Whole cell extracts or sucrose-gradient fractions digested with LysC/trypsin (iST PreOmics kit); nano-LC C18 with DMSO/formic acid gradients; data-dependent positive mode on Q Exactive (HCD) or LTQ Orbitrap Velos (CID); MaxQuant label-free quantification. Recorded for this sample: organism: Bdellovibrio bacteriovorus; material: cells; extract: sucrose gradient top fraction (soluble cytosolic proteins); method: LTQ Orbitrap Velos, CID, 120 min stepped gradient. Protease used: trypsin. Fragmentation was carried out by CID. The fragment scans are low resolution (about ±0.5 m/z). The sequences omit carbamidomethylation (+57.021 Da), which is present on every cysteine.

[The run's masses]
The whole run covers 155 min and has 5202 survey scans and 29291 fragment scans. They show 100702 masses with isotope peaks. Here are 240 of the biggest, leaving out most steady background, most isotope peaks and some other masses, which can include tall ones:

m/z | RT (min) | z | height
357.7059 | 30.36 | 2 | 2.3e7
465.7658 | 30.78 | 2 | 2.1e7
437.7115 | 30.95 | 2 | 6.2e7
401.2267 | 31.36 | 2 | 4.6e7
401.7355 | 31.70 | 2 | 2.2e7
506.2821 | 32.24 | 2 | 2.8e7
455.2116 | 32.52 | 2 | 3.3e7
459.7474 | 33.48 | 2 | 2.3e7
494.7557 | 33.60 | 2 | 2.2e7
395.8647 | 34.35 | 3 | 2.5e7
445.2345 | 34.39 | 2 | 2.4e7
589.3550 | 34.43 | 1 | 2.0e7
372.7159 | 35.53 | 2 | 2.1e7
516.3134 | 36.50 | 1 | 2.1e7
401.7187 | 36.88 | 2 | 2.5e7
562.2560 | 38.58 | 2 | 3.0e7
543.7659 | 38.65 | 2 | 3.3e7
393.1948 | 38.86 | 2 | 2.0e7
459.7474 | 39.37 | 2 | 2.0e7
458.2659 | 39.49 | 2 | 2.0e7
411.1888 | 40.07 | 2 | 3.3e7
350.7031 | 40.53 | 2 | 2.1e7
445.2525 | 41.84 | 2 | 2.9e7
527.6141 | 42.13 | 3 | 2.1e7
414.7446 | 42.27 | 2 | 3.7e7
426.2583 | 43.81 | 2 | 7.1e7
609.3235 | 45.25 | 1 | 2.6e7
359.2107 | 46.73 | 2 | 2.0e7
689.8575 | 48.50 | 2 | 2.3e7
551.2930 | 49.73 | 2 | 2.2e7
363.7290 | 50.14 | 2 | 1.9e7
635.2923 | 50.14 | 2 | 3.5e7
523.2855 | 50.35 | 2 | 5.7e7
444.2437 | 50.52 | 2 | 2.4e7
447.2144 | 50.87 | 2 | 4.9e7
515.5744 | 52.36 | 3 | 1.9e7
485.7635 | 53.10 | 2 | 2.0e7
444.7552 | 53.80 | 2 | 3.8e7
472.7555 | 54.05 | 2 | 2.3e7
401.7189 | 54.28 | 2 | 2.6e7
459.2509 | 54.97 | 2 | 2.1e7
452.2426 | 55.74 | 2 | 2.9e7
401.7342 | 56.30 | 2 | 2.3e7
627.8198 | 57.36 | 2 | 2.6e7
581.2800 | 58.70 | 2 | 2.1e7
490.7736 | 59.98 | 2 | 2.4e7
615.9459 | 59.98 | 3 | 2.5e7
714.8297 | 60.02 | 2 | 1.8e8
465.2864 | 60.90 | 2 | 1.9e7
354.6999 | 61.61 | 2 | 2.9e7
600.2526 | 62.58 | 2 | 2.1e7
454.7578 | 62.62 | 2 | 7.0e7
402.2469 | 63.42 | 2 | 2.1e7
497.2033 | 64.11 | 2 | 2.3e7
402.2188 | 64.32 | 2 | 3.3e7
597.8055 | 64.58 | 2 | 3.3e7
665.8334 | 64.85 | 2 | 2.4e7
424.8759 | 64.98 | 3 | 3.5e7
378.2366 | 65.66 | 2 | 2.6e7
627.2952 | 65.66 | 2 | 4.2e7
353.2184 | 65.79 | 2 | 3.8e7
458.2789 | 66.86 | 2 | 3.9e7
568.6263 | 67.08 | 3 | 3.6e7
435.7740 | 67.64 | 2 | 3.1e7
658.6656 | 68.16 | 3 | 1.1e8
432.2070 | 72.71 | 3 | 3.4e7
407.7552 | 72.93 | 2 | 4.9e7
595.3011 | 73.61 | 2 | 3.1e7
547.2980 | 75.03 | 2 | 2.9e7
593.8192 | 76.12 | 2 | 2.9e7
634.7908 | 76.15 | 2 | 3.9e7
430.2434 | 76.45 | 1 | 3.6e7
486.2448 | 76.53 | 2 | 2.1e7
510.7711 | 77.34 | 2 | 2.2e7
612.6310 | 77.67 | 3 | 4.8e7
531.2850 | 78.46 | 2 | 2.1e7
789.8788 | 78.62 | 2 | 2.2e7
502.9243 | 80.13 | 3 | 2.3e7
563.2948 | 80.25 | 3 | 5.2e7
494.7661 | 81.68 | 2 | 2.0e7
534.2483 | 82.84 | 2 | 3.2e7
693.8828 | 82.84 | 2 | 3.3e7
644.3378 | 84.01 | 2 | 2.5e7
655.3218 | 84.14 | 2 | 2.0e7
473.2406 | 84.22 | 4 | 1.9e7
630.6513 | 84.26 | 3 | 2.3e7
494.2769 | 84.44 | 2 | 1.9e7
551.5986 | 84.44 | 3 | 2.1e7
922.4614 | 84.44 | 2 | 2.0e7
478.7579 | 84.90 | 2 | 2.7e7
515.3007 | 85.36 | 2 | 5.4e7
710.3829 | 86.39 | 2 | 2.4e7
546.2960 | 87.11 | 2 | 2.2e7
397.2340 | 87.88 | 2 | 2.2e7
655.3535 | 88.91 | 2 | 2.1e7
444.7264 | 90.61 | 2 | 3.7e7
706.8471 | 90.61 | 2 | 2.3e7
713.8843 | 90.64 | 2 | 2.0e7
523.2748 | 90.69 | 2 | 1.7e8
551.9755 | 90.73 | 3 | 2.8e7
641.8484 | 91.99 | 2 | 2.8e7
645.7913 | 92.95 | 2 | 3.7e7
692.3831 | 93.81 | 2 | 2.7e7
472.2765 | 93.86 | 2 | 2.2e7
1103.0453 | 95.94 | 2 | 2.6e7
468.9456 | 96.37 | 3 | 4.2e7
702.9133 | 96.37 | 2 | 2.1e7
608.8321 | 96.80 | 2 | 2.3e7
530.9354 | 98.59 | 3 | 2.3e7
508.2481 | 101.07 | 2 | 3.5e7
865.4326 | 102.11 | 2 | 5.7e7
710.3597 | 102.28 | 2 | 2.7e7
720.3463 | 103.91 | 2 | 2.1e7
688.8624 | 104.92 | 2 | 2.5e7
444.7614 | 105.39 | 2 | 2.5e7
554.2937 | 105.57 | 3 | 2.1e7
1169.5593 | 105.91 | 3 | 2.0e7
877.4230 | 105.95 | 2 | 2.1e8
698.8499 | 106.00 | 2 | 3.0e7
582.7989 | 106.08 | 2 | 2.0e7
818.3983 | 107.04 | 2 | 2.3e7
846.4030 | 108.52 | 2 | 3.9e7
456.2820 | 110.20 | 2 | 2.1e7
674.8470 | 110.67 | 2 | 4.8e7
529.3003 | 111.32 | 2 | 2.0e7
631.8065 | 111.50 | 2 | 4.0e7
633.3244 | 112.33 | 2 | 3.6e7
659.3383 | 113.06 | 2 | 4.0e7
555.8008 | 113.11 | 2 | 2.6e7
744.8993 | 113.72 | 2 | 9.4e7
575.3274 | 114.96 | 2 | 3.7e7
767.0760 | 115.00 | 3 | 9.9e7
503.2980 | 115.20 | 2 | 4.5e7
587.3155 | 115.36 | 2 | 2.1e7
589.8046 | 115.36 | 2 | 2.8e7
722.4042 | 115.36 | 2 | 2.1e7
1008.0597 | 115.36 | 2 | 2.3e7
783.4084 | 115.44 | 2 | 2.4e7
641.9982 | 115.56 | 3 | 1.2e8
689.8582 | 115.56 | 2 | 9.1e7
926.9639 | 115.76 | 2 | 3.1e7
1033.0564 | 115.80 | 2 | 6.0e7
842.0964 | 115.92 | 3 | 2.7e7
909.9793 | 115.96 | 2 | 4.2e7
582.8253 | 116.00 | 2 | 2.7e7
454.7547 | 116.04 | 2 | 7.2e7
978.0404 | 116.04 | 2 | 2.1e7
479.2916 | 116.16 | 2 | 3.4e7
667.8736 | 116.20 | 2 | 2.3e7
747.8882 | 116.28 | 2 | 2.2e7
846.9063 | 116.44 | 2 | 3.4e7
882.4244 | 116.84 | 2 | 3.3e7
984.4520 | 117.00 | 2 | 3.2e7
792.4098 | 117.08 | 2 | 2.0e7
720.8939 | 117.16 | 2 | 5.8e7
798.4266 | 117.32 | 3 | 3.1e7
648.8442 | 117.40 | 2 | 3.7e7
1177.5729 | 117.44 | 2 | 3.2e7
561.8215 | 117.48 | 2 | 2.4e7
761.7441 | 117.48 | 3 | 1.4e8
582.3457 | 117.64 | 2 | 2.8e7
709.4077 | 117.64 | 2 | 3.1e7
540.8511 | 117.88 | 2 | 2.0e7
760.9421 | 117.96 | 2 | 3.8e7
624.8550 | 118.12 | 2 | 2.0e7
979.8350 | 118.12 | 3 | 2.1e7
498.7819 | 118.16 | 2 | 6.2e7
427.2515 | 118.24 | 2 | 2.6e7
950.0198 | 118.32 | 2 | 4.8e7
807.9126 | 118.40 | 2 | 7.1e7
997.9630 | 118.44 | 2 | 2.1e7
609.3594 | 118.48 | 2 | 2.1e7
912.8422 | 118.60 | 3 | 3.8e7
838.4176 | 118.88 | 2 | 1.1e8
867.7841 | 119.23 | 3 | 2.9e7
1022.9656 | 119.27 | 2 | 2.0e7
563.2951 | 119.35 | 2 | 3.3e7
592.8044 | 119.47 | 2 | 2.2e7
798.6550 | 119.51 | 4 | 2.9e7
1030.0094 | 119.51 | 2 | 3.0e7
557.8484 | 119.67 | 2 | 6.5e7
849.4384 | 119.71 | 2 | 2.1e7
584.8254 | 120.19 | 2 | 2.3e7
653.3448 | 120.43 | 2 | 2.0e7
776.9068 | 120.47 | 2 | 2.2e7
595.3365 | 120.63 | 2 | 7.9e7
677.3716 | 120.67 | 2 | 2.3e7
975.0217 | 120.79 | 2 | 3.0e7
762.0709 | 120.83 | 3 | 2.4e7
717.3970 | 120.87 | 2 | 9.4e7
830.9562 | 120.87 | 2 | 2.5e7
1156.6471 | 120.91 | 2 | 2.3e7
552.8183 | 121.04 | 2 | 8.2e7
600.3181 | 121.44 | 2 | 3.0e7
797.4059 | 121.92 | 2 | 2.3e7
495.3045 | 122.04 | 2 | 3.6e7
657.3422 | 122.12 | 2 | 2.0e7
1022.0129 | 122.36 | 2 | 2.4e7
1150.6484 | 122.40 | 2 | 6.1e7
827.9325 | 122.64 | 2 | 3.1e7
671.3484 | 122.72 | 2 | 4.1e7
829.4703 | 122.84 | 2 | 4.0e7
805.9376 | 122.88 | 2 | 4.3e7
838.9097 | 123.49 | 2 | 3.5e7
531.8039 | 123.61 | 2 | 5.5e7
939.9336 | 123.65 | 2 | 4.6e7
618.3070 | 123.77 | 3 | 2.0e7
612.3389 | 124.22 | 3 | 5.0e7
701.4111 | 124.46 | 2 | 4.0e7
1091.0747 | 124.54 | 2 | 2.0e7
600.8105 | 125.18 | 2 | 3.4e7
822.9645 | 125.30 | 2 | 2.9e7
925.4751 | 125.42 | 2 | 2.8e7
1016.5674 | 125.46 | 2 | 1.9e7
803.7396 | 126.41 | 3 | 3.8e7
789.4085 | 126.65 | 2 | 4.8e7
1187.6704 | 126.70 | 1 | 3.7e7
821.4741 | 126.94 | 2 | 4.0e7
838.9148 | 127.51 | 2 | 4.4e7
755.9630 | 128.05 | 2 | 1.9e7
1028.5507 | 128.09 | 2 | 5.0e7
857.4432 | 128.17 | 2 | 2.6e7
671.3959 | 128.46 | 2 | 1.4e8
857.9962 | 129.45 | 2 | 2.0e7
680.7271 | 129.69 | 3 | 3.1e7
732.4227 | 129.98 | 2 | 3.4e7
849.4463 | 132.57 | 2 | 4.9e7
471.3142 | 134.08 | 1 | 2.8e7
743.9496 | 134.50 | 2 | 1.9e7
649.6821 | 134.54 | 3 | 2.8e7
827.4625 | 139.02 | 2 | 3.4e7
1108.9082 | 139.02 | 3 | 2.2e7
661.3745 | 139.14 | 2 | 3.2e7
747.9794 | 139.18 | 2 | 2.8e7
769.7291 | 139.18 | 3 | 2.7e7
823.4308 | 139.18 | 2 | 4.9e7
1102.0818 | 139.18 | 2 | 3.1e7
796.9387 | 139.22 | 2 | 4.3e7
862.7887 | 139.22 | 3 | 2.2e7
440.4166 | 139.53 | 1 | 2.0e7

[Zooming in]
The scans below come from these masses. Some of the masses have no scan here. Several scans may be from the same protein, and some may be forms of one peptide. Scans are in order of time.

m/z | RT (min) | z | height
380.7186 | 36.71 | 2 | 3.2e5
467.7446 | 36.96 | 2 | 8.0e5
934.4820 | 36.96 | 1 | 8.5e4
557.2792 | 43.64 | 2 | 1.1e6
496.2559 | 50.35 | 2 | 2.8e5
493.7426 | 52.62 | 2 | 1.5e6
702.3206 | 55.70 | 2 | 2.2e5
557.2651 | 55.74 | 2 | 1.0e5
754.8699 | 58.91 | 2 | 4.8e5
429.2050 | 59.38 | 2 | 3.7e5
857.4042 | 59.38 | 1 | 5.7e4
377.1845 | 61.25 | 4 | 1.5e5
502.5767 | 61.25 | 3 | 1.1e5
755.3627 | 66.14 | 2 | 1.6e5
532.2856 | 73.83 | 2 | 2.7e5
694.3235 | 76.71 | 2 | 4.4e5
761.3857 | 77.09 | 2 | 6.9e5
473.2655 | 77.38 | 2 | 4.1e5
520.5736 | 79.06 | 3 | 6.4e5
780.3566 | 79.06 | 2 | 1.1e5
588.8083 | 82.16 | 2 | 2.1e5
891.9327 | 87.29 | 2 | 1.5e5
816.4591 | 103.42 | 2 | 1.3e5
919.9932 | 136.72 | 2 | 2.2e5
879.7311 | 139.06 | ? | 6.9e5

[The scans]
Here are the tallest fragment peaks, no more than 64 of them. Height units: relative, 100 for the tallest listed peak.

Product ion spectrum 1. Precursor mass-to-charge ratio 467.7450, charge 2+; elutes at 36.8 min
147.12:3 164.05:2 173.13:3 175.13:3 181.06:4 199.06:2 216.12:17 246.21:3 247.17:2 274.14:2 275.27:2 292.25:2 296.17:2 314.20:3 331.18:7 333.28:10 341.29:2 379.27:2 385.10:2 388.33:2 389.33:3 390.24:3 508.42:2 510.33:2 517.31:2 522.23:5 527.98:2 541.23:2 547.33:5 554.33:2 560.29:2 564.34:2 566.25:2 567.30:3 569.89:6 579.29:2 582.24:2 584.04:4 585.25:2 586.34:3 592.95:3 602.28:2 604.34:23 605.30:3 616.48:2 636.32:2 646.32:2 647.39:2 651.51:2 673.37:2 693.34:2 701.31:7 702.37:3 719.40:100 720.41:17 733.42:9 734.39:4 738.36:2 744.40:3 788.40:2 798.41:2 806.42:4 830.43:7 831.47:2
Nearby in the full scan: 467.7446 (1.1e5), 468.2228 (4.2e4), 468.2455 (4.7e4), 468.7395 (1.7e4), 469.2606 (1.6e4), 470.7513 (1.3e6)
Possible identities:
* SQDGTISVK, 0.99
Peak identities:
| m/z | ion |
|---|---|
| 147.12 | y1 |
| 246.21 | y2 |
| 333.28 | y3 |
| 547.33 | y5 |
| 604.34 | y6 |
| 719.40 | y7 |
| 216.12 | b2 |
| 331.18 | b3 |
| 586.34 | y6-H2O |
| 701.31 | y7-H2O |
| 830.43 | y8-NH3 |
| 199.06 | b2-NH3 |
| 314.20 | b3-NH3 |
| 605.30 | y6 iso1 |
| 720.41 | y7 iso1 |
| 831.47 | y8-NH3 iso1 |

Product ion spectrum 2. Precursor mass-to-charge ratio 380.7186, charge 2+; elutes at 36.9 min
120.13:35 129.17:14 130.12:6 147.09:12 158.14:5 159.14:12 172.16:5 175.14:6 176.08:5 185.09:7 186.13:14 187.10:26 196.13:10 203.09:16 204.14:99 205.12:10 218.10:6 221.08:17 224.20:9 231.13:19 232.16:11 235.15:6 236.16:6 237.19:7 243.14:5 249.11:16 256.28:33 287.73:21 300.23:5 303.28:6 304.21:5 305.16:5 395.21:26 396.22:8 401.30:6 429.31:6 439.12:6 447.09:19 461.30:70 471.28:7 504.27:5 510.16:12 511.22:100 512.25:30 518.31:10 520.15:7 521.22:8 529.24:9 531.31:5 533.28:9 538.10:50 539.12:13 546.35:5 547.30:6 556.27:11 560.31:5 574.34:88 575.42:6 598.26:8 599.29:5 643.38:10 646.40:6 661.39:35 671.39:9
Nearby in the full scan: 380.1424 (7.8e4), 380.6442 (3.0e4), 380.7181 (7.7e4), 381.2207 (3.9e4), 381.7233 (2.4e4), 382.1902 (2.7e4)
Possible identities:
* VSLTQGR, 0.99
Peak identities:
| m/z | ion |
|---|---|
| 175.14 | y1 |
| 232.16 | y2 |
| 461.30 | y4 |
| 231.13 | y4(2+) |
| 574.34 | y5 |
| 287.73 | y5(2+) |
| 661.39 | y6 |
| 187.10 | b2 |
| 300.23 | b3 |
| 401.30 | b4 |
| 529.24 | b5 |
| 158.14 | y1-NH3 |
| 643.38 | y6-H2O |
| 511.22 | b5-H2O |
| 159.14 | a2 |
| 575.42 | y5 iso1 |

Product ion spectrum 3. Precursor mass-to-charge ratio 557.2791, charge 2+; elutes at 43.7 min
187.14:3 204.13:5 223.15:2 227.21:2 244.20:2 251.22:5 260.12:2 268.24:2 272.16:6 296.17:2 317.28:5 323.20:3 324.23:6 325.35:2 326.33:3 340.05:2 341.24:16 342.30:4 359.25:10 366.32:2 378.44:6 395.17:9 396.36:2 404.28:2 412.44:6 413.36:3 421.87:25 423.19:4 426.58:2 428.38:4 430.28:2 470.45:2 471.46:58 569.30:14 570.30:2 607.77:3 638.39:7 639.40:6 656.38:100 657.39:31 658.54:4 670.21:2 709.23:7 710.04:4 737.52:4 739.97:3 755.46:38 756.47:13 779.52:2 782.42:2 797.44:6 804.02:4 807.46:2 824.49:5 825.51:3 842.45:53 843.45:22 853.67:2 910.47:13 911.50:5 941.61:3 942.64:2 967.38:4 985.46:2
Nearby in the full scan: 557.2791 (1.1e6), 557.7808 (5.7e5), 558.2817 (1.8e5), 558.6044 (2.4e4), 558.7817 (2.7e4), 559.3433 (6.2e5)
Possible identities:
* GDVSVSDHLGK, 0.99
Peak identities:
| m/z | ion |
|---|---|
| 204.13 | y2 |
| 317.28 | y3 |
| 569.30 | y5 |
| 656.38 | y6 |
| 755.46 | y7 |
| 378.44 | y7(2+) |
| 842.45 | y8 |
| 421.87 | y8(2+) |
| 941.61 | y9 |
| 471.46 | y9(2+) |
| 272.16 | b3 |
| 359.25 | b4 |
| 797.44 | b8 |
| 910.47 | b9 |
| 967.38 | b10 |
| 187.14 | y2-NH3 |
| 638.39 | y6-H2O |
| 737.52 | y7-H2O |
| 824.49 | y8-H2O |
| 341.24 | b4-H2O |
| 430.28 | a5 |
| 570.30 | y5 iso1 |
| 657.39 | y6 iso1 |
| 756.47 | y7 iso1 |
| 843.45 | y8 iso1 |
| 911.50 | b9 iso1 |
| 942.64 | y9 iso1 |

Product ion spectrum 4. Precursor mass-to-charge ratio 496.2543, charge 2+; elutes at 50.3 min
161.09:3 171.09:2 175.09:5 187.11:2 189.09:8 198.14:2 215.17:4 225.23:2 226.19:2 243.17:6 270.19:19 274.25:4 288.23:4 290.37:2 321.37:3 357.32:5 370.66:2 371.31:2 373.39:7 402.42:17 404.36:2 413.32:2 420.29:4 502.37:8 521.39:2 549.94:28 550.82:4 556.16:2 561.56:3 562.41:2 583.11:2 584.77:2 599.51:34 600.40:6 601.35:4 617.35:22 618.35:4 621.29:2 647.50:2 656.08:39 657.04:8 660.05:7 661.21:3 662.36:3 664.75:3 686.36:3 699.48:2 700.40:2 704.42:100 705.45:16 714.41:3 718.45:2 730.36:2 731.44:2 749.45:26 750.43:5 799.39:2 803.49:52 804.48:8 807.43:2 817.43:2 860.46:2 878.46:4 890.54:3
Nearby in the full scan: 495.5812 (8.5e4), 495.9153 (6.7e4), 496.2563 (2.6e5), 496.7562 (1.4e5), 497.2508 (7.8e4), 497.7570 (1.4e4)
Possible identities:
* TSVSDEVVR, 0.99
Peak identities:
| m/z | ion |
|---|---|
| 175.09 | y1 |
| 274.25 | y2 |
| 373.39 | y3 |
| 502.37 | y4 |
| 617.35 | y5 |
| 704.42 | y6 |
| 803.49 | y7 |
| 402.42 | y7(2+) |
| 890.54 | y8 |
| 189.09 | b2 |
| 288.23 | b3 |
| 718.45 | b7 |
| 817.43 | b8 |
| 686.36 | y6-H2O |
| 270.19 | b3-H2O |
| 357.32 | b4-H2O |
| 700.40 | b7-H2O |
| 799.39 | b8-H2O |
| 161.09 | a2 |
| 618.35 | y5 iso1 |
| 705.45 | y6 iso1 |
| 804.48 | y7 iso1 |

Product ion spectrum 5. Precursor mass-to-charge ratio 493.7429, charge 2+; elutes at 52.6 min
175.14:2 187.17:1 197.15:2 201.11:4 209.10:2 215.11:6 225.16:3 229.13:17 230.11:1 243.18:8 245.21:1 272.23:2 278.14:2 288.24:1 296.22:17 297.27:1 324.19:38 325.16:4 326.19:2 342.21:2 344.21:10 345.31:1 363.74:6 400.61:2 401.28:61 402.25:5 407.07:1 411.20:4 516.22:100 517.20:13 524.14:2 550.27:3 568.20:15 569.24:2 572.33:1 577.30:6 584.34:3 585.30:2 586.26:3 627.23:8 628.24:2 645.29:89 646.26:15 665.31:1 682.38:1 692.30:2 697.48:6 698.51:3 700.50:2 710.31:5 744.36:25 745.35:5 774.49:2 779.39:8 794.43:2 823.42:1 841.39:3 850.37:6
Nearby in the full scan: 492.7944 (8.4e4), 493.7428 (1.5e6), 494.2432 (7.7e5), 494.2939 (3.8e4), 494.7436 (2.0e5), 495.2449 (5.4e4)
Possible identities: no reliable match

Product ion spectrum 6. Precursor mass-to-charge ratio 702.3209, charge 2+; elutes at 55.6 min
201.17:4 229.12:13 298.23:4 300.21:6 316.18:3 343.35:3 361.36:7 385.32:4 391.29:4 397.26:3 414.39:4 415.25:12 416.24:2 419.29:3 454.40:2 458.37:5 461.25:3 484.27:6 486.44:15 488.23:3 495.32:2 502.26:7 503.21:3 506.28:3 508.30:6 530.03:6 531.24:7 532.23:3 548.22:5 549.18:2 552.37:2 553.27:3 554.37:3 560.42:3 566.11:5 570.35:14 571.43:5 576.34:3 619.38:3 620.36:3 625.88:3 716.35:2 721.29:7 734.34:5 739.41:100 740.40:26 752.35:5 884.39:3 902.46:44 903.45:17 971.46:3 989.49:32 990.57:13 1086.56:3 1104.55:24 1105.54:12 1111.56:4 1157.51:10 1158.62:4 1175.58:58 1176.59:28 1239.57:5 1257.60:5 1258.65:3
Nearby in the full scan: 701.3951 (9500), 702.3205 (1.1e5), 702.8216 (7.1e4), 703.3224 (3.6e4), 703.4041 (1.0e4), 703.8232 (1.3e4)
Possible identities:
* VEADSYSGSM(ox)TLK, 0.99
Peak identities:
| m/z | ion |
|---|---|
| 361.36 | y3 |
| 508.30 | y4 |
| 739.41 | y7 |
| 902.46 | y8 |
| 989.49 | y9 |
| 495.32 | y9(2+) |
| 1104.55 | y10 |
| 1175.58 | y11 |
| 229.12 | b2 |
| 300.21 | b3 |
| 415.25 | b4 |
| 502.26 | b5 |
| 752.35 | b7 |
| 1257.60 | b12 |
| 343.35 | y3-H2O |
| 884.39 | y8-H2O |
| 971.46 | y9-H2O |
| 486.44 | y9-H2O(2+) |
| 1086.56 | y10-H2O |
| 1157.51 | y11-H2O |
| 397.26 | b4-H2O |
| 484.27 | b5-H2O |
| 734.34 | b7-H2O |
| 1239.57 | b12-H2O |
| 201.17 | a2 |
| 416.24 | b4 iso1 |
| 503.21 | b5 iso1 |
| 740.40 | y7 iso1 |
| 903.45 | y8 iso1 |
| 990.57 | y9 iso1 |
| 1105.54 | y10 iso1 |
| 1176.59 | y11 iso1 |
| 1258.65 | b12 iso1 |

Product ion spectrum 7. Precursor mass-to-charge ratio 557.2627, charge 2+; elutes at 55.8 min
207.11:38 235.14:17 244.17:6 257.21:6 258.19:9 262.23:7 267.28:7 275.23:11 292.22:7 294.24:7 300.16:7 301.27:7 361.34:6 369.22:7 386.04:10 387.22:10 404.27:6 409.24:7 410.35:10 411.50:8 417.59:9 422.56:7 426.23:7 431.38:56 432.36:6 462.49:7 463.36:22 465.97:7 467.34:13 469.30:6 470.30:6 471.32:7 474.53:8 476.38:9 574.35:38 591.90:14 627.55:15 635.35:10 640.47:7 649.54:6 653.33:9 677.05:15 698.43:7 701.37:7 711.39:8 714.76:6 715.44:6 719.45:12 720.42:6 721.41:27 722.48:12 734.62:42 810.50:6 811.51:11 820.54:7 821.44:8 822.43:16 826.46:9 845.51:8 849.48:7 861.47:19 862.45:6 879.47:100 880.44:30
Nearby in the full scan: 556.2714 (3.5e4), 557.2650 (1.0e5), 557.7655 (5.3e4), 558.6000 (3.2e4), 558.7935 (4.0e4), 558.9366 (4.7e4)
Possible identities:
* SFGTM(ox)IGEQK, 0.90
Peak identities:
| m/z | ion |
|---|---|
| 275.23 | y2 |
| 404.27 | y3 |
| 574.35 | y5 |
| 721.41 | y6 |
| 361.34 | y6(2+) |
| 822.43 | y7 |
| 879.47 | y8 |
| 235.14 | b2 |
| 292.22 | b3 |
| 653.33 | b6 |
| 257.21 | y2-H2O |
| 258.19 | y2-NH3 |
| 861.47 | y8-H2O |
| 431.38 | y8-H2O(2+) |
| 635.35 | b6-H2O |
| 821.44 | b8-H2O |
| 207.11 | a2 |
| 722.48 | y6 iso1 |
| 880.44 | y8 iso1 |

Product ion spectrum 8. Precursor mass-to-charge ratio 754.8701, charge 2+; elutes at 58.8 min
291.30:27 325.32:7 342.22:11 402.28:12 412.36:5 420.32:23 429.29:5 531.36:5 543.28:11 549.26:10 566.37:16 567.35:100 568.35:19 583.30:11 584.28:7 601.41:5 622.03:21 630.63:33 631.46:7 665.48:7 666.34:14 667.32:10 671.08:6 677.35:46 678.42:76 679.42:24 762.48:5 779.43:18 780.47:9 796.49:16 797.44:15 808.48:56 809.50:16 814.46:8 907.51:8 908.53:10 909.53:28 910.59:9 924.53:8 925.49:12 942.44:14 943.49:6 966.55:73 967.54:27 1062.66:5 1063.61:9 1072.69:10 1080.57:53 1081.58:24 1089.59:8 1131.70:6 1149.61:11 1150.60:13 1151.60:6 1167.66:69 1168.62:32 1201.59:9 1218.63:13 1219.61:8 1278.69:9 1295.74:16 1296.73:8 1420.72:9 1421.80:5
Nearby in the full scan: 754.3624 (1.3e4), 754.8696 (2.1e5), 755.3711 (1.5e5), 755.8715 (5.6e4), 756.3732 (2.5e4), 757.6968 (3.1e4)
Possible identities:
* VNQSNGTIQFESGK, 0.99
Peak identities:
| m/z | ion |
|---|---|
| 291.30 | y3 |
| 420.32 | y4 |
| 567.35 | y5 |
| 808.48 | y7 |
| 909.53 | y8 |
| 966.55 | y9 |
| 1080.57 | y10 |
| 1167.66 | y11 |
| 1295.74 | y12 |
| 342.22 | b3 |
| 429.29 | b4 |
| 543.28 | b5 |
| 814.46 | b8 |
| 942.44 | b9 |
| 1089.59 | b10 |
| 1218.63 | b11 |
| 402.28 | y4-H2O |
| 549.26 | y5-H2O |
| 677.35 | y6-H2O |
| 678.42 | y6-NH3 |
| 1062.66 | y10-H2O |
| 1063.61 | y10-NH3 |
| 1149.61 | y11-H2O |
| 1150.60 | y11-NH3 |
| 1278.69 | y12-NH3 |
| 325.32 | b3-NH3 |
| 412.36 | b4-NH3 |
| 583.30 | b6-NH3 |
| 796.49 | b8-H2O |
| 924.53 | b9-H2O |
| 925.49 | b9-NH3 |
| 1201.59 | b11-NH3 |
| 568.35 | y5 iso1 |
| 679.42 | y6-NH3 iso1 |
| 809.50 | y7 iso1 |
| 910.59 | y8 iso1 |
| 943.49 | b9 iso1 |
| 967.54 | y9 iso1 |
| 1081.58 | y10 iso1 |
| 1151.60 | y11-NH3 iso1 |
| 1168.62 | y11 iso1 |
| 1219.61 | b11 iso1 |
| 1296.73 | y12 iso1 |

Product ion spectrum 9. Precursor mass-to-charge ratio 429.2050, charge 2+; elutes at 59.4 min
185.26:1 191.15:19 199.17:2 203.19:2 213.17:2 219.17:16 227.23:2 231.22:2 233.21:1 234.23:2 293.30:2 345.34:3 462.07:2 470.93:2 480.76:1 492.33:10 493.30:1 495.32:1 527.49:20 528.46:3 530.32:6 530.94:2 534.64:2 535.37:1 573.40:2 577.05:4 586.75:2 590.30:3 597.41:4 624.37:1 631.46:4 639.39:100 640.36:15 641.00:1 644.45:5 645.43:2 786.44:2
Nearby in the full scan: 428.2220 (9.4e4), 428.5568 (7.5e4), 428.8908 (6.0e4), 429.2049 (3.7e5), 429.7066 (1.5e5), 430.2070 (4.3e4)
Possible identities:
* AFFEESK, 0.99
Peak identities:
| m/z | ion |
|---|---|
| 234.23 | y2 |
| 492.33 | y4 |
| 639.39 | y5 |
| 219.17 | b2 |
| 495.32 | b4 |
| 624.37 | b5 |
| 345.34 | y3-H2O |
| 191.15 | a2 |
| 493.30 | y4 iso1 |
| 640.36 | y5 iso1 |

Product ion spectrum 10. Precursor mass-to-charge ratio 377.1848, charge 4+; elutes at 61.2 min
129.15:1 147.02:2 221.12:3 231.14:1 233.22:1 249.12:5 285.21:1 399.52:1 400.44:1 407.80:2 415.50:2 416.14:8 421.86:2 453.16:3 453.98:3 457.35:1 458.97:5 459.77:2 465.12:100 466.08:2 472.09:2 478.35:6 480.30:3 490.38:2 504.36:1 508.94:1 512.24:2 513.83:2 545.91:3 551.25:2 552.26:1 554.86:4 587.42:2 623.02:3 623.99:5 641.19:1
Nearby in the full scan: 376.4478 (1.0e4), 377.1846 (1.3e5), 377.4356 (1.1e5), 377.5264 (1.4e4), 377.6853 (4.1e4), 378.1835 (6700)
Possible identities:
* LFHEYQHAFADK, 0.99
Peak identities:
| m/z | ion |
|---|---|
| 480.30 | y4 |
| 490.38 | y8(2+) |
| 554.86 | y9(2+) |
| 465.12 | y11(3+) |
| 478.35 | b7(2+) |
| 513.83 | b8(2+) |

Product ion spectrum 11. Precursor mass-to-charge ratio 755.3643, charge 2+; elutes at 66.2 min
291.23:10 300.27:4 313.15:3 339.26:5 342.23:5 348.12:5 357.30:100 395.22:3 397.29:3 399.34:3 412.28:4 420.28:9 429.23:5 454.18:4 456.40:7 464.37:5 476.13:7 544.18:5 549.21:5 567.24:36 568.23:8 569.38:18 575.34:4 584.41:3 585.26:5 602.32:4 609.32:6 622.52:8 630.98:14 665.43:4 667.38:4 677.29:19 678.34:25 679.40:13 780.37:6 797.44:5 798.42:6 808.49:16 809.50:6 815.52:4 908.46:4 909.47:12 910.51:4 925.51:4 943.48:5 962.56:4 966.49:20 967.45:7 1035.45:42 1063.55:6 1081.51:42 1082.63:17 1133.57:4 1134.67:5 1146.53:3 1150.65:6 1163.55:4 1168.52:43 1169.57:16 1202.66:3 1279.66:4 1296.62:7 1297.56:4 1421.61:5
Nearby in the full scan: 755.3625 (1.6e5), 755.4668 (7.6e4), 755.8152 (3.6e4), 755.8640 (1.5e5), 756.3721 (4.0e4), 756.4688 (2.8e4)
Compared with scan 8, the neutral mass is about 0.99 Da heavier. Shared peaks include that scan's b3, b4, y3, y4, y5, y7, y8 and y9.
Possible identities:
* VNQSN(deam)GTIQFESGK, 0.99
Peak identities:
| m/z | ion |
|---|---|
| 291.23 | y3 |
| 420.28 | y4 |
| 567.24 | y5 |
| 808.49 | y7 |
| 909.47 | y8 |
| 966.49 | y9 |
| 1081.51 | y10 |
| 1168.52 | y11 |
| 1296.62 | y12 |
| 342.23 | b3 |
| 429.23 | b4 |
| 544.18 | b5 |
| 815.52 | b8 |
| 943.48 | b9 |
| 549.21 | y5-H2O |
| 677.29 | y6-H2O |
| 678.34 | y6-NH3 |
| 1063.55 | y10-H2O |
| 1279.66 | y12-NH3 |
| 412.28 | b4-NH3 |
| 797.44 | b8-H2O |
| 798.42 | b8-NH3 |
| 925.51 | b9-H2O |
| 568.23 | y5 iso1 |
| 679.40 | y6-NH3 iso1 |
| 809.50 | y7 iso1 |
| 910.51 | y8 iso1 |
| 967.45 | y9 iso1 |
| 1082.63 | y10 iso1 |
| 1169.57 | y11 iso1 |
| 1297.56 | y12 iso1 |

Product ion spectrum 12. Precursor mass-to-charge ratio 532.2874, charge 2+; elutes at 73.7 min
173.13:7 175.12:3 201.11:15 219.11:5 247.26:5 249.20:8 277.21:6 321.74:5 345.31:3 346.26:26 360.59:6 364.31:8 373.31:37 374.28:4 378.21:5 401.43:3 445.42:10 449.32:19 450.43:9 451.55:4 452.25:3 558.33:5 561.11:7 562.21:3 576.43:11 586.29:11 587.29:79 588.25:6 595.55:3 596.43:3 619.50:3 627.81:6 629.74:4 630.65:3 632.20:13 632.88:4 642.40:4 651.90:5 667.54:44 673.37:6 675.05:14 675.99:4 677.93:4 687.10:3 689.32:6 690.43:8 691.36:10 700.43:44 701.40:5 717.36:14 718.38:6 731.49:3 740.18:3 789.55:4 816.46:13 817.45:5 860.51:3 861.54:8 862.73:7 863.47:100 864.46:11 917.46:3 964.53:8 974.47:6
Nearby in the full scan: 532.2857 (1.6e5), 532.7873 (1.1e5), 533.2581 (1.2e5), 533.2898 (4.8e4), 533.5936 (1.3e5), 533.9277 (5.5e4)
Possible identities:
* VTYIVDPEK, 0.99
Peak identities:
| m/z | ion |
|---|---|
| 373.31 | y3 |
| 587.29 | y5 |
| 700.43 | y6 |
| 863.47 | y7 |
| 964.53 | y8 |
| 201.11 | b2 |
| 364.31 | b3 |
| 576.43 | b5 |
| 691.36 | b6 |
| 917.46 | b8 |
| 346.26 | b3-H2O |
| 558.33 | b5-H2O |
| 673.37 | b6-H2O |
| 173.13 | a2 |
| 449.32 | a4 |
| 374.28 | y3 iso1 |
| 588.25 | y5 iso1 |
| 701.40 | y6 iso1 |
| 864.46 | y7 iso1 |

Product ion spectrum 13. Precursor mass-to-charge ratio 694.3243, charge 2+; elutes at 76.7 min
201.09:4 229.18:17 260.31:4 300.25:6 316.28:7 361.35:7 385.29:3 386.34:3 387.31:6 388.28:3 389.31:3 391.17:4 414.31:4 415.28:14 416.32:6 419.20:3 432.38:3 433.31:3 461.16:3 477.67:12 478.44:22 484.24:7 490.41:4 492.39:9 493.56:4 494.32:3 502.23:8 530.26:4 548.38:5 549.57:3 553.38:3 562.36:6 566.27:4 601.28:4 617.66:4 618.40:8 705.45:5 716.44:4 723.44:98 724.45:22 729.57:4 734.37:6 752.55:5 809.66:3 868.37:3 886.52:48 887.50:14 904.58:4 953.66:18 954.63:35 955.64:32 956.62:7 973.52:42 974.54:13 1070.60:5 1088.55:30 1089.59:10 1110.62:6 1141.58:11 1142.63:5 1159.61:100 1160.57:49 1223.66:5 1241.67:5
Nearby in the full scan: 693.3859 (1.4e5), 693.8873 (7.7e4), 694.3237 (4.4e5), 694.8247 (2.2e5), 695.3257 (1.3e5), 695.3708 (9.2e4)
Against scan 6, the neutral mass is about 15.99 Da lighter. The peaks in common include that scan's b2, b3, b4, b5 and y3. Shifted by that mass: scan 6's b12 to 1241.67, y4 to 492.39, y7 to 723.44, y8 to 886.52, y9 to 973.52.
Possible identities:
* VEADSYSGSMTLK, 0.99
Peak identities:
| m/z | ion |
|---|---|
| 260.31 | y2 |
| 361.35 | y3 |
| 492.39 | y4 |
| 723.44 | y7 |
| 886.52 | y8 |
| 973.52 | y9 |
| 1088.55 | y10 |
| 1159.61 | y11 |
| 229.18 | b2 |
| 300.25 | b3 |
| 415.28 | b4 |
| 502.23 | b5 |
| 1241.67 | b12 |
| 562.36 | y5-NH3 |
| 618.40 | y6-H2O |
| 705.45 | y7-H2O |
| 478.44 | y9-H2O(2+) |
| 1070.60 | y10-H2O |
| 1141.58 | y11-H2O |
| 484.24 | b5-H2O |
| 734.37 | b7-H2O |
| 1110.62 | b11-H2O |
| 1223.66 | b12-H2O |
| 387.31 | a4 |
| 493.56 | y4 iso1 |
| 724.45 | y7 iso1 |
| 887.50 | y8 iso1 |
| 974.54 | y9 iso1 |
| 1089.59 | y10 iso1 |
| 1160.57 | y11 iso1 |

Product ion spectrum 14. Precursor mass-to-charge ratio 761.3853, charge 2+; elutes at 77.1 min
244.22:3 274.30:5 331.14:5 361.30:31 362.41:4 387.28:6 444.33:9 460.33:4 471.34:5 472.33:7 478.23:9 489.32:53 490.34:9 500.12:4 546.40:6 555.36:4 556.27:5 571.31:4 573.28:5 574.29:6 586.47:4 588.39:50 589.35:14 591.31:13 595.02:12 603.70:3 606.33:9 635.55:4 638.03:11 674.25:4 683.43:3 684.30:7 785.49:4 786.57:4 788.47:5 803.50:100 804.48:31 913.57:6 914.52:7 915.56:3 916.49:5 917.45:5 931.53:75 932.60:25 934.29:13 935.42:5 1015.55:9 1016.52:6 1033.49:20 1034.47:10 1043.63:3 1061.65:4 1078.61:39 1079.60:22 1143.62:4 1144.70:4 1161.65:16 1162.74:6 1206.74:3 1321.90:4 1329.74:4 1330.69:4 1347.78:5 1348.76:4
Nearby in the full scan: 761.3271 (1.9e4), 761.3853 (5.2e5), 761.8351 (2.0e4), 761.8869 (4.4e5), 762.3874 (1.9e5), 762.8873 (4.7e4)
Possible identities:
* ISDQFQSQVQSVR, 0.99
Peak identities:
| m/z | ion |
|---|---|
| 274.30 | y2 |
| 361.30 | y3 |
| 489.32 | y4 |
| 588.39 | y5 |
| 803.50 | y7 |
| 931.53 | y8 |
| 1078.61 | y9 |
| 1206.74 | y10 |
| 444.33 | b4 |
| 591.31 | b5 |
| 1033.49 | b9 |
| 1161.65 | b10 |
| 1347.78 | b12 |
| 471.34 | y4-H2O |
| 472.33 | y4-NH3 |
| 571.31 | y5-NH3 |
| 785.49 | y7-H2O |
| 913.57 | y8-H2O |
| 914.52 | y8-NH3 |
| 1061.65 | y9-NH3 |
| 595.02 | y10-H2O(2+) |
| 573.28 | b5-H2O |
| 574.29 | b5-NH3 |
| 788.47 | b7-H2O |
| 916.49 | b8-H2O |
| 1015.55 | b9-H2O |
| 1143.62 | b10-H2O |
| 1329.74 | b12-H2O |
| 362.41 | y3 iso1 |
| 490.34 | y4 iso1 |
| 589.35 | y5 iso1 |
| 804.48 | y7 iso1 |
| 915.56 | y8-NH3 iso1 |
| 932.60 | y8 iso1 |
| 1034.47 | b9 iso1 |
| 1079.60 | y9 iso1 |
| 1162.74 | b10 iso1 |
| 1348.76 | b12 iso1 |

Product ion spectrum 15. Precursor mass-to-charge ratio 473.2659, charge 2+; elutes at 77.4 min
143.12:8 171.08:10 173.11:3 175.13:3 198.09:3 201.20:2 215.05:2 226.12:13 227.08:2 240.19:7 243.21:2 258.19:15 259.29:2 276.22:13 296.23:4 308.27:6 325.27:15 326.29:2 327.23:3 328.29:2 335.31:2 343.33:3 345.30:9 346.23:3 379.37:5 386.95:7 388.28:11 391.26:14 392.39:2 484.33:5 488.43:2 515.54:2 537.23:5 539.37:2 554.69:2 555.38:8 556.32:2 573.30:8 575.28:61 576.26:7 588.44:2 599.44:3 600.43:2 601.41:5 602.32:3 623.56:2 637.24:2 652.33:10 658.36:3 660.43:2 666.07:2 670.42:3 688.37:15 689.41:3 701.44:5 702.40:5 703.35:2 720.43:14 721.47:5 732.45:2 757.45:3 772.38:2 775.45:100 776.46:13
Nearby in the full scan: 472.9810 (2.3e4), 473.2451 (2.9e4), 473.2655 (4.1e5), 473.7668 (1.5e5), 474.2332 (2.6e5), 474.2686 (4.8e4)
Possible identities:
* GISILADEK, 0.99
Peak identities:
| m/z | ion |
|---|---|
| 276.22 | y2 |
| 391.26 | y3 |
| 575.28 | y5 |
| 688.37 | y6 |
| 775.45 | y7 |
| 388.28 | y7(2+) |
| 171.08 | b2 |
| 258.19 | b3 |
| 484.33 | b5 |
| 555.38 | b6 |
| 757.45 | y7-H2O |
| 240.19 | b3-H2O |
| 652.33 | b7-H2O |
| 143.12 | a2 |
| 392.39 | y3 iso1 |
| 556.32 | b6 iso1 |
| 576.26 | y5 iso1 |
| 689.41 | y6 iso1 |
| 776.46 | y7 iso1 |

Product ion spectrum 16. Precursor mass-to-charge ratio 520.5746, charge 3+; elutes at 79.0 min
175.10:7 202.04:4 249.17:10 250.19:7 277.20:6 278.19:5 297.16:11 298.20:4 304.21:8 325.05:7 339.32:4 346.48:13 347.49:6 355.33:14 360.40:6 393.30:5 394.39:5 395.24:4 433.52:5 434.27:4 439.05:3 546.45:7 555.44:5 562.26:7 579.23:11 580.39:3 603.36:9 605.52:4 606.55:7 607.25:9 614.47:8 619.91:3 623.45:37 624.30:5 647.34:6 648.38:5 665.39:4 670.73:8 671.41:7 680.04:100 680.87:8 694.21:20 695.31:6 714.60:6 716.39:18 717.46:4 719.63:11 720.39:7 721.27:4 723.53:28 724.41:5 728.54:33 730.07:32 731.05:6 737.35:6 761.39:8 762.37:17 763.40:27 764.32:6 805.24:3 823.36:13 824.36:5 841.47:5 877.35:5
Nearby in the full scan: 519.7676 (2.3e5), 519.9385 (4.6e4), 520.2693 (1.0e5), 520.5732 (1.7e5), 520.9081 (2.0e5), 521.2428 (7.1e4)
Possible identities:
* NSIDHGIEDQFER, 0.99
Peak identities:
| m/z | ion |
|---|---|
| 175.10 | y1 |
| 304.21 | y2 |
| 579.23 | y4 |
| 694.21 | y5 |
| 823.36 | y6 |
| 623.45 | y10(2+) |
| 680.04 | y11(2+) |
| 723.53 | y12(2+) |
| 202.04 | b2 |
| 737.35 | b7 |
| 297.16 | b3-H2O |
| 607.25 | b6-NH3 |
| 580.39 | y4 iso1 |
| 695.31 | y5 iso1 |
| 824.36 | y6 iso1 |

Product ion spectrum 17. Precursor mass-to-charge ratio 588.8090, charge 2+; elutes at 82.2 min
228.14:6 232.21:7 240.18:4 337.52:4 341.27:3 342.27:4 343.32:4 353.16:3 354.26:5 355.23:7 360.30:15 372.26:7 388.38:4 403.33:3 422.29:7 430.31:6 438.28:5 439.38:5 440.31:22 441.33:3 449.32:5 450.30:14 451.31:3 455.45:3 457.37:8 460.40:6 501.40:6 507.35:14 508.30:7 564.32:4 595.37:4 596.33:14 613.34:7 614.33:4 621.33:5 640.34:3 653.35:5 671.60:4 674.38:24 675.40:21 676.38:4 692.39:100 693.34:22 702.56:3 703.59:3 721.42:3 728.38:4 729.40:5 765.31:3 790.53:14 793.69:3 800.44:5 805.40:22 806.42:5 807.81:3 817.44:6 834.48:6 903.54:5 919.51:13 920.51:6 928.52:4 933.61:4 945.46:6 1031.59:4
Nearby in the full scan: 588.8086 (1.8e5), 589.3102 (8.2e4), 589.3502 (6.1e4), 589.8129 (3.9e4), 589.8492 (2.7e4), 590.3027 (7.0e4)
Possible identities:
* GSLNIQGFQGR, 0.99
Peak identities:
| m/z | ion |
|---|---|
| 232.21 | y2 |
| 360.30 | y3 |
| 507.35 | y4 |
| 564.32 | y5 |
| 692.39 | y6 |
| 805.40 | y7 |
| 919.51 | y8 |
| 372.26 | b4 |
| 613.34 | b6 |
| 817.44 | b8 |
| 945.46 | b9 |
| 342.27 | y3-H2O |
| 674.38 | y6-H2O |
| 240.18 | b3-H2O |
| 354.26 | b4-H2O |
| 355.23 | b4-NH3 |
| 595.37 | b6-H2O |
| 596.33 | b6-NH3 |
| 653.35 | b7-NH3 |
| 800.44 | b8-NH3 |
| 928.52 | b9-NH3 |
| 457.37 | a5 |
| 614.33 | b6 iso1 |
| 693.34 | y6 iso1 |
| 806.42 | y7 iso1 |
| 920.51 | y8 iso1 |

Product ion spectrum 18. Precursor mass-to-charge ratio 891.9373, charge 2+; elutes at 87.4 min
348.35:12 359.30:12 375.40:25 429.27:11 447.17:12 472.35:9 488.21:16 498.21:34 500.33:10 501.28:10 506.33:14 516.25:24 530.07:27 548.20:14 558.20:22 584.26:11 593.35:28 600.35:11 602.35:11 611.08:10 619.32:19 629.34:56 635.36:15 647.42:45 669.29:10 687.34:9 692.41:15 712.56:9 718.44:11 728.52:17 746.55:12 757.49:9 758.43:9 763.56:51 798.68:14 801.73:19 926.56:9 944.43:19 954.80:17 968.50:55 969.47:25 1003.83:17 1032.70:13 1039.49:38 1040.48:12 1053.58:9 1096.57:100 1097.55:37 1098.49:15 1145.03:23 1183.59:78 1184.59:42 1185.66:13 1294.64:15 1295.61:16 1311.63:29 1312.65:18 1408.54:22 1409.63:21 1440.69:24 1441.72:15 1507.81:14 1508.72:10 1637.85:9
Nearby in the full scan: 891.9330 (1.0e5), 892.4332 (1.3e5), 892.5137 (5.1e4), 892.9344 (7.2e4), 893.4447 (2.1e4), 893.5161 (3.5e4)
Possible identities:
* VSGVEQSGAEGM(ox)FIVEK, 0.90
Peak identities:
| m/z | ion |
|---|---|
| 488.21 | y4 |
| 635.36 | y5 |
| 968.50 | y8 |
| 1039.49 | y9 |
| 1096.57 | y10 |
| 1183.59 | y11 |
| 1311.63 | y12 |
| 1440.69 | y13 |
| 472.35 | b5 |
| 600.35 | b6 |
| 687.34 | b7 |
| 944.43 | b10 |
| 1295.61 | b13 |
| 1408.54 | b14 |
| 1507.81 | b15 |
| 1294.64 | y12-NH3 |
| 647.42 | y12-H2O(2+) |
| 669.29 | b7-H2O |
| 969.47 | y8 iso1 |
| 1040.48 | y9 iso1 |
| 1097.55 | y10 iso1 |
| 1184.59 | y11 iso1 |
| 1312.65 | y12 iso1 |
| 1409.63 | b14 iso1 |
| 1441.72 | y13 iso1 |
| 1508.72 | b15 iso1 |

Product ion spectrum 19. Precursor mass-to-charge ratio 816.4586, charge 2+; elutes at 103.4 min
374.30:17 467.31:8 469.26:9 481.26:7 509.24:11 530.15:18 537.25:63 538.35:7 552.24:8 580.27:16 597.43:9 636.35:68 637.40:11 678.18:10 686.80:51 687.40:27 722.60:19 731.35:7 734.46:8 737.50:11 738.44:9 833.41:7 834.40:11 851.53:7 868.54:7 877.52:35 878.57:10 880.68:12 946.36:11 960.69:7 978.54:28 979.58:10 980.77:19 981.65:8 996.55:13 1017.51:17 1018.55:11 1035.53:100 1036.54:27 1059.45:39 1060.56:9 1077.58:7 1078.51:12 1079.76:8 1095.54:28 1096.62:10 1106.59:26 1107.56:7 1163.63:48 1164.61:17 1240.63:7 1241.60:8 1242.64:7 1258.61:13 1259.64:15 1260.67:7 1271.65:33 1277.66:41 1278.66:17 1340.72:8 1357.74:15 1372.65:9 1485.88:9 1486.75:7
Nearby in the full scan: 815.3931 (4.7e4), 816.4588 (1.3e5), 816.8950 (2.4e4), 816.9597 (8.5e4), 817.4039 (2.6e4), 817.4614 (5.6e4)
Possible identities:
* VAALNGAGTLQVYVQK, 0.99
Peak identities:
| m/z | ion |
|---|---|
| 374.30 | y3 |
| 537.25 | y4 |
| 636.35 | y5 |
| 877.52 | y7 |
| 1035.53 | y9 |
| 1106.59 | y10 |
| 1163.63 | y11 |
| 1277.66 | y12 |
| 731.35 | y14(2+) |
| 469.26 | b5 |
| 597.43 | b7 |
| 868.54 | b10 |
| 996.55 | b11 |
| 1095.54 | b12 |
| 1258.61 | b13 |
| 1357.74 | b14 |
| 1485.88 | b15 |
| 1017.51 | y9-H2O |
| 1259.64 | y12-H2O |
| 509.24 | b6-NH3 |
| 580.27 | b7-NH3 |
| 851.53 | b10-NH3 |
| 1077.58 | b12-H2O |
| 1078.51 | b12-NH3 |
| 1240.63 | b13-H2O |
| 1241.60 | b13-NH3 |
| 1340.72 | b14-NH3 |
| 978.54 | y8 or b11-H2O |
| 538.35 | y4 iso1 |
| 637.40 | y5 iso1 |
| 878.57 | y7 iso1 |
| 1036.54 | y9 iso1 |
| 1096.62 | b12 iso1 |
| 1107.56 | y10 iso1 |
| 1164.61 | y11 iso1 |
| 1242.64 | b13-NH3 iso1 |
| 1278.66 | y12 iso1 |
| 1486.75 | b15 iso1 |

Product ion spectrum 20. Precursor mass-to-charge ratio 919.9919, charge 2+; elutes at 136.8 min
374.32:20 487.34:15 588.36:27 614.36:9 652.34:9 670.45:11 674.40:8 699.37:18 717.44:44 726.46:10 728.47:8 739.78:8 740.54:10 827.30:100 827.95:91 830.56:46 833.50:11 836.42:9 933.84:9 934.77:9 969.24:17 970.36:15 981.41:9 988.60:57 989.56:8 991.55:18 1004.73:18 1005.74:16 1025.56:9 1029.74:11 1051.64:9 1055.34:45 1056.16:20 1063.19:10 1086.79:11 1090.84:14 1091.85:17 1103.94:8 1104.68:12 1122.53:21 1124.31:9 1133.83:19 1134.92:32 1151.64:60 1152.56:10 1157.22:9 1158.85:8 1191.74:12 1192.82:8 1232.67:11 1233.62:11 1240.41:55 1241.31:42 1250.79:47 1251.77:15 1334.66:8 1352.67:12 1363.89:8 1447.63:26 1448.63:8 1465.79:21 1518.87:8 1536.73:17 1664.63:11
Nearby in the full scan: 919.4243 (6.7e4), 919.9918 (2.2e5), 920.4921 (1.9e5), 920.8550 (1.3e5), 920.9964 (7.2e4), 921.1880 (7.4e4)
Possible identities: unassigned

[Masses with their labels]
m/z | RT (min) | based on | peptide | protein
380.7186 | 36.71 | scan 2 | VSLTQGR | DUF4097 domain-containing protein (Q6MLC0)
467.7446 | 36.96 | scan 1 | SQDGTISVK | DUF4097 domain-containing protein (Q6MLC0)
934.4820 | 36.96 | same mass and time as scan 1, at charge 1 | SQDGTISVK | DUF4097 domain-containing protein (Q6MLC0)
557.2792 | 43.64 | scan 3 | GDVSVSDHLGK | DUF4097 domain-containing protein (Q6MLC0)
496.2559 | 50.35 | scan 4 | TSVSDEVVR | cheA
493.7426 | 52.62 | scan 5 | unknown | -
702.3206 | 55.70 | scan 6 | VEADSYSGSM(ox)TLK | DUF4097 domain-containing protein (Q6MLC0)
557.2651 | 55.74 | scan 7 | SFGTM(ox)IGEQK | cheA
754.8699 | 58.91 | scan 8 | VNQSNGTIQFESGK | DUF4097 domain-containing protein (Q6MLC0)
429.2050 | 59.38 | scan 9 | AFFEESK | cheA
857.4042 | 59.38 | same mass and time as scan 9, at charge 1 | AFFEESK | cheA
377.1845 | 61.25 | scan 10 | LFHEYQHAFADK | Uncharacterized protein (Q6MJI2)
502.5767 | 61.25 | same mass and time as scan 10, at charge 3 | LFHEYQHAFADK | Uncharacterized protein (Q6MJI2)
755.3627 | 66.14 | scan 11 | VNQSN(deam)GTIQFESGK | DUF4097 domain-containing protein (Q6MLC0)
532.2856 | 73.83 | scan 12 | VTYIVDPEK | cheA
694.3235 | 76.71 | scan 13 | VEADSYSGSMTLK | DUF4097 domain-containing protein (Q6MLC0)
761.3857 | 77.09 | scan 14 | ISDQFQSQVQSVR | cheA
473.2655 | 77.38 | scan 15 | GISILADEK | cheA
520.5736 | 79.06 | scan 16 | NSIDHGIEDQFER | cheA
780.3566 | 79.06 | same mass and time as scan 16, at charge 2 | NSIDHGIEDQFER | cheA
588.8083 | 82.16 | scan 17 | GSLNIQGFQGR | DUF4097 domain-containing protein (Q6MLC0)
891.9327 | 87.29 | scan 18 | VSGVEQSGAEGM(ox)FIVEK | DUF4097 domain-containing protein (Q6MLC0)
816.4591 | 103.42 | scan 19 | VAALNGAGTLQVYVQK | DUF4097 domain-containing protein (Q6MLC0)
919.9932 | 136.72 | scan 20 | unknown | -
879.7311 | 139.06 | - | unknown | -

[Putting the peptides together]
- Scans 1, 2, 3, 6, 8, 11, 13, 17, 18 and 19: 8 peptides of DUF4097 domain-containing protein (Bd2093, Q6MLC0). These scans cover residues 59-75, 136-182, 217-241 and 325-333 of its 333 residues.
- Scans 4, 7, 9, 12, 14, 15 and 16: 7 peptides of histidine kinase (cheA, Q6MQA1). These scans cover residues 30-36, 230-242, 297-309, 493-501, 532-541 and 545-562 of its 578 residues.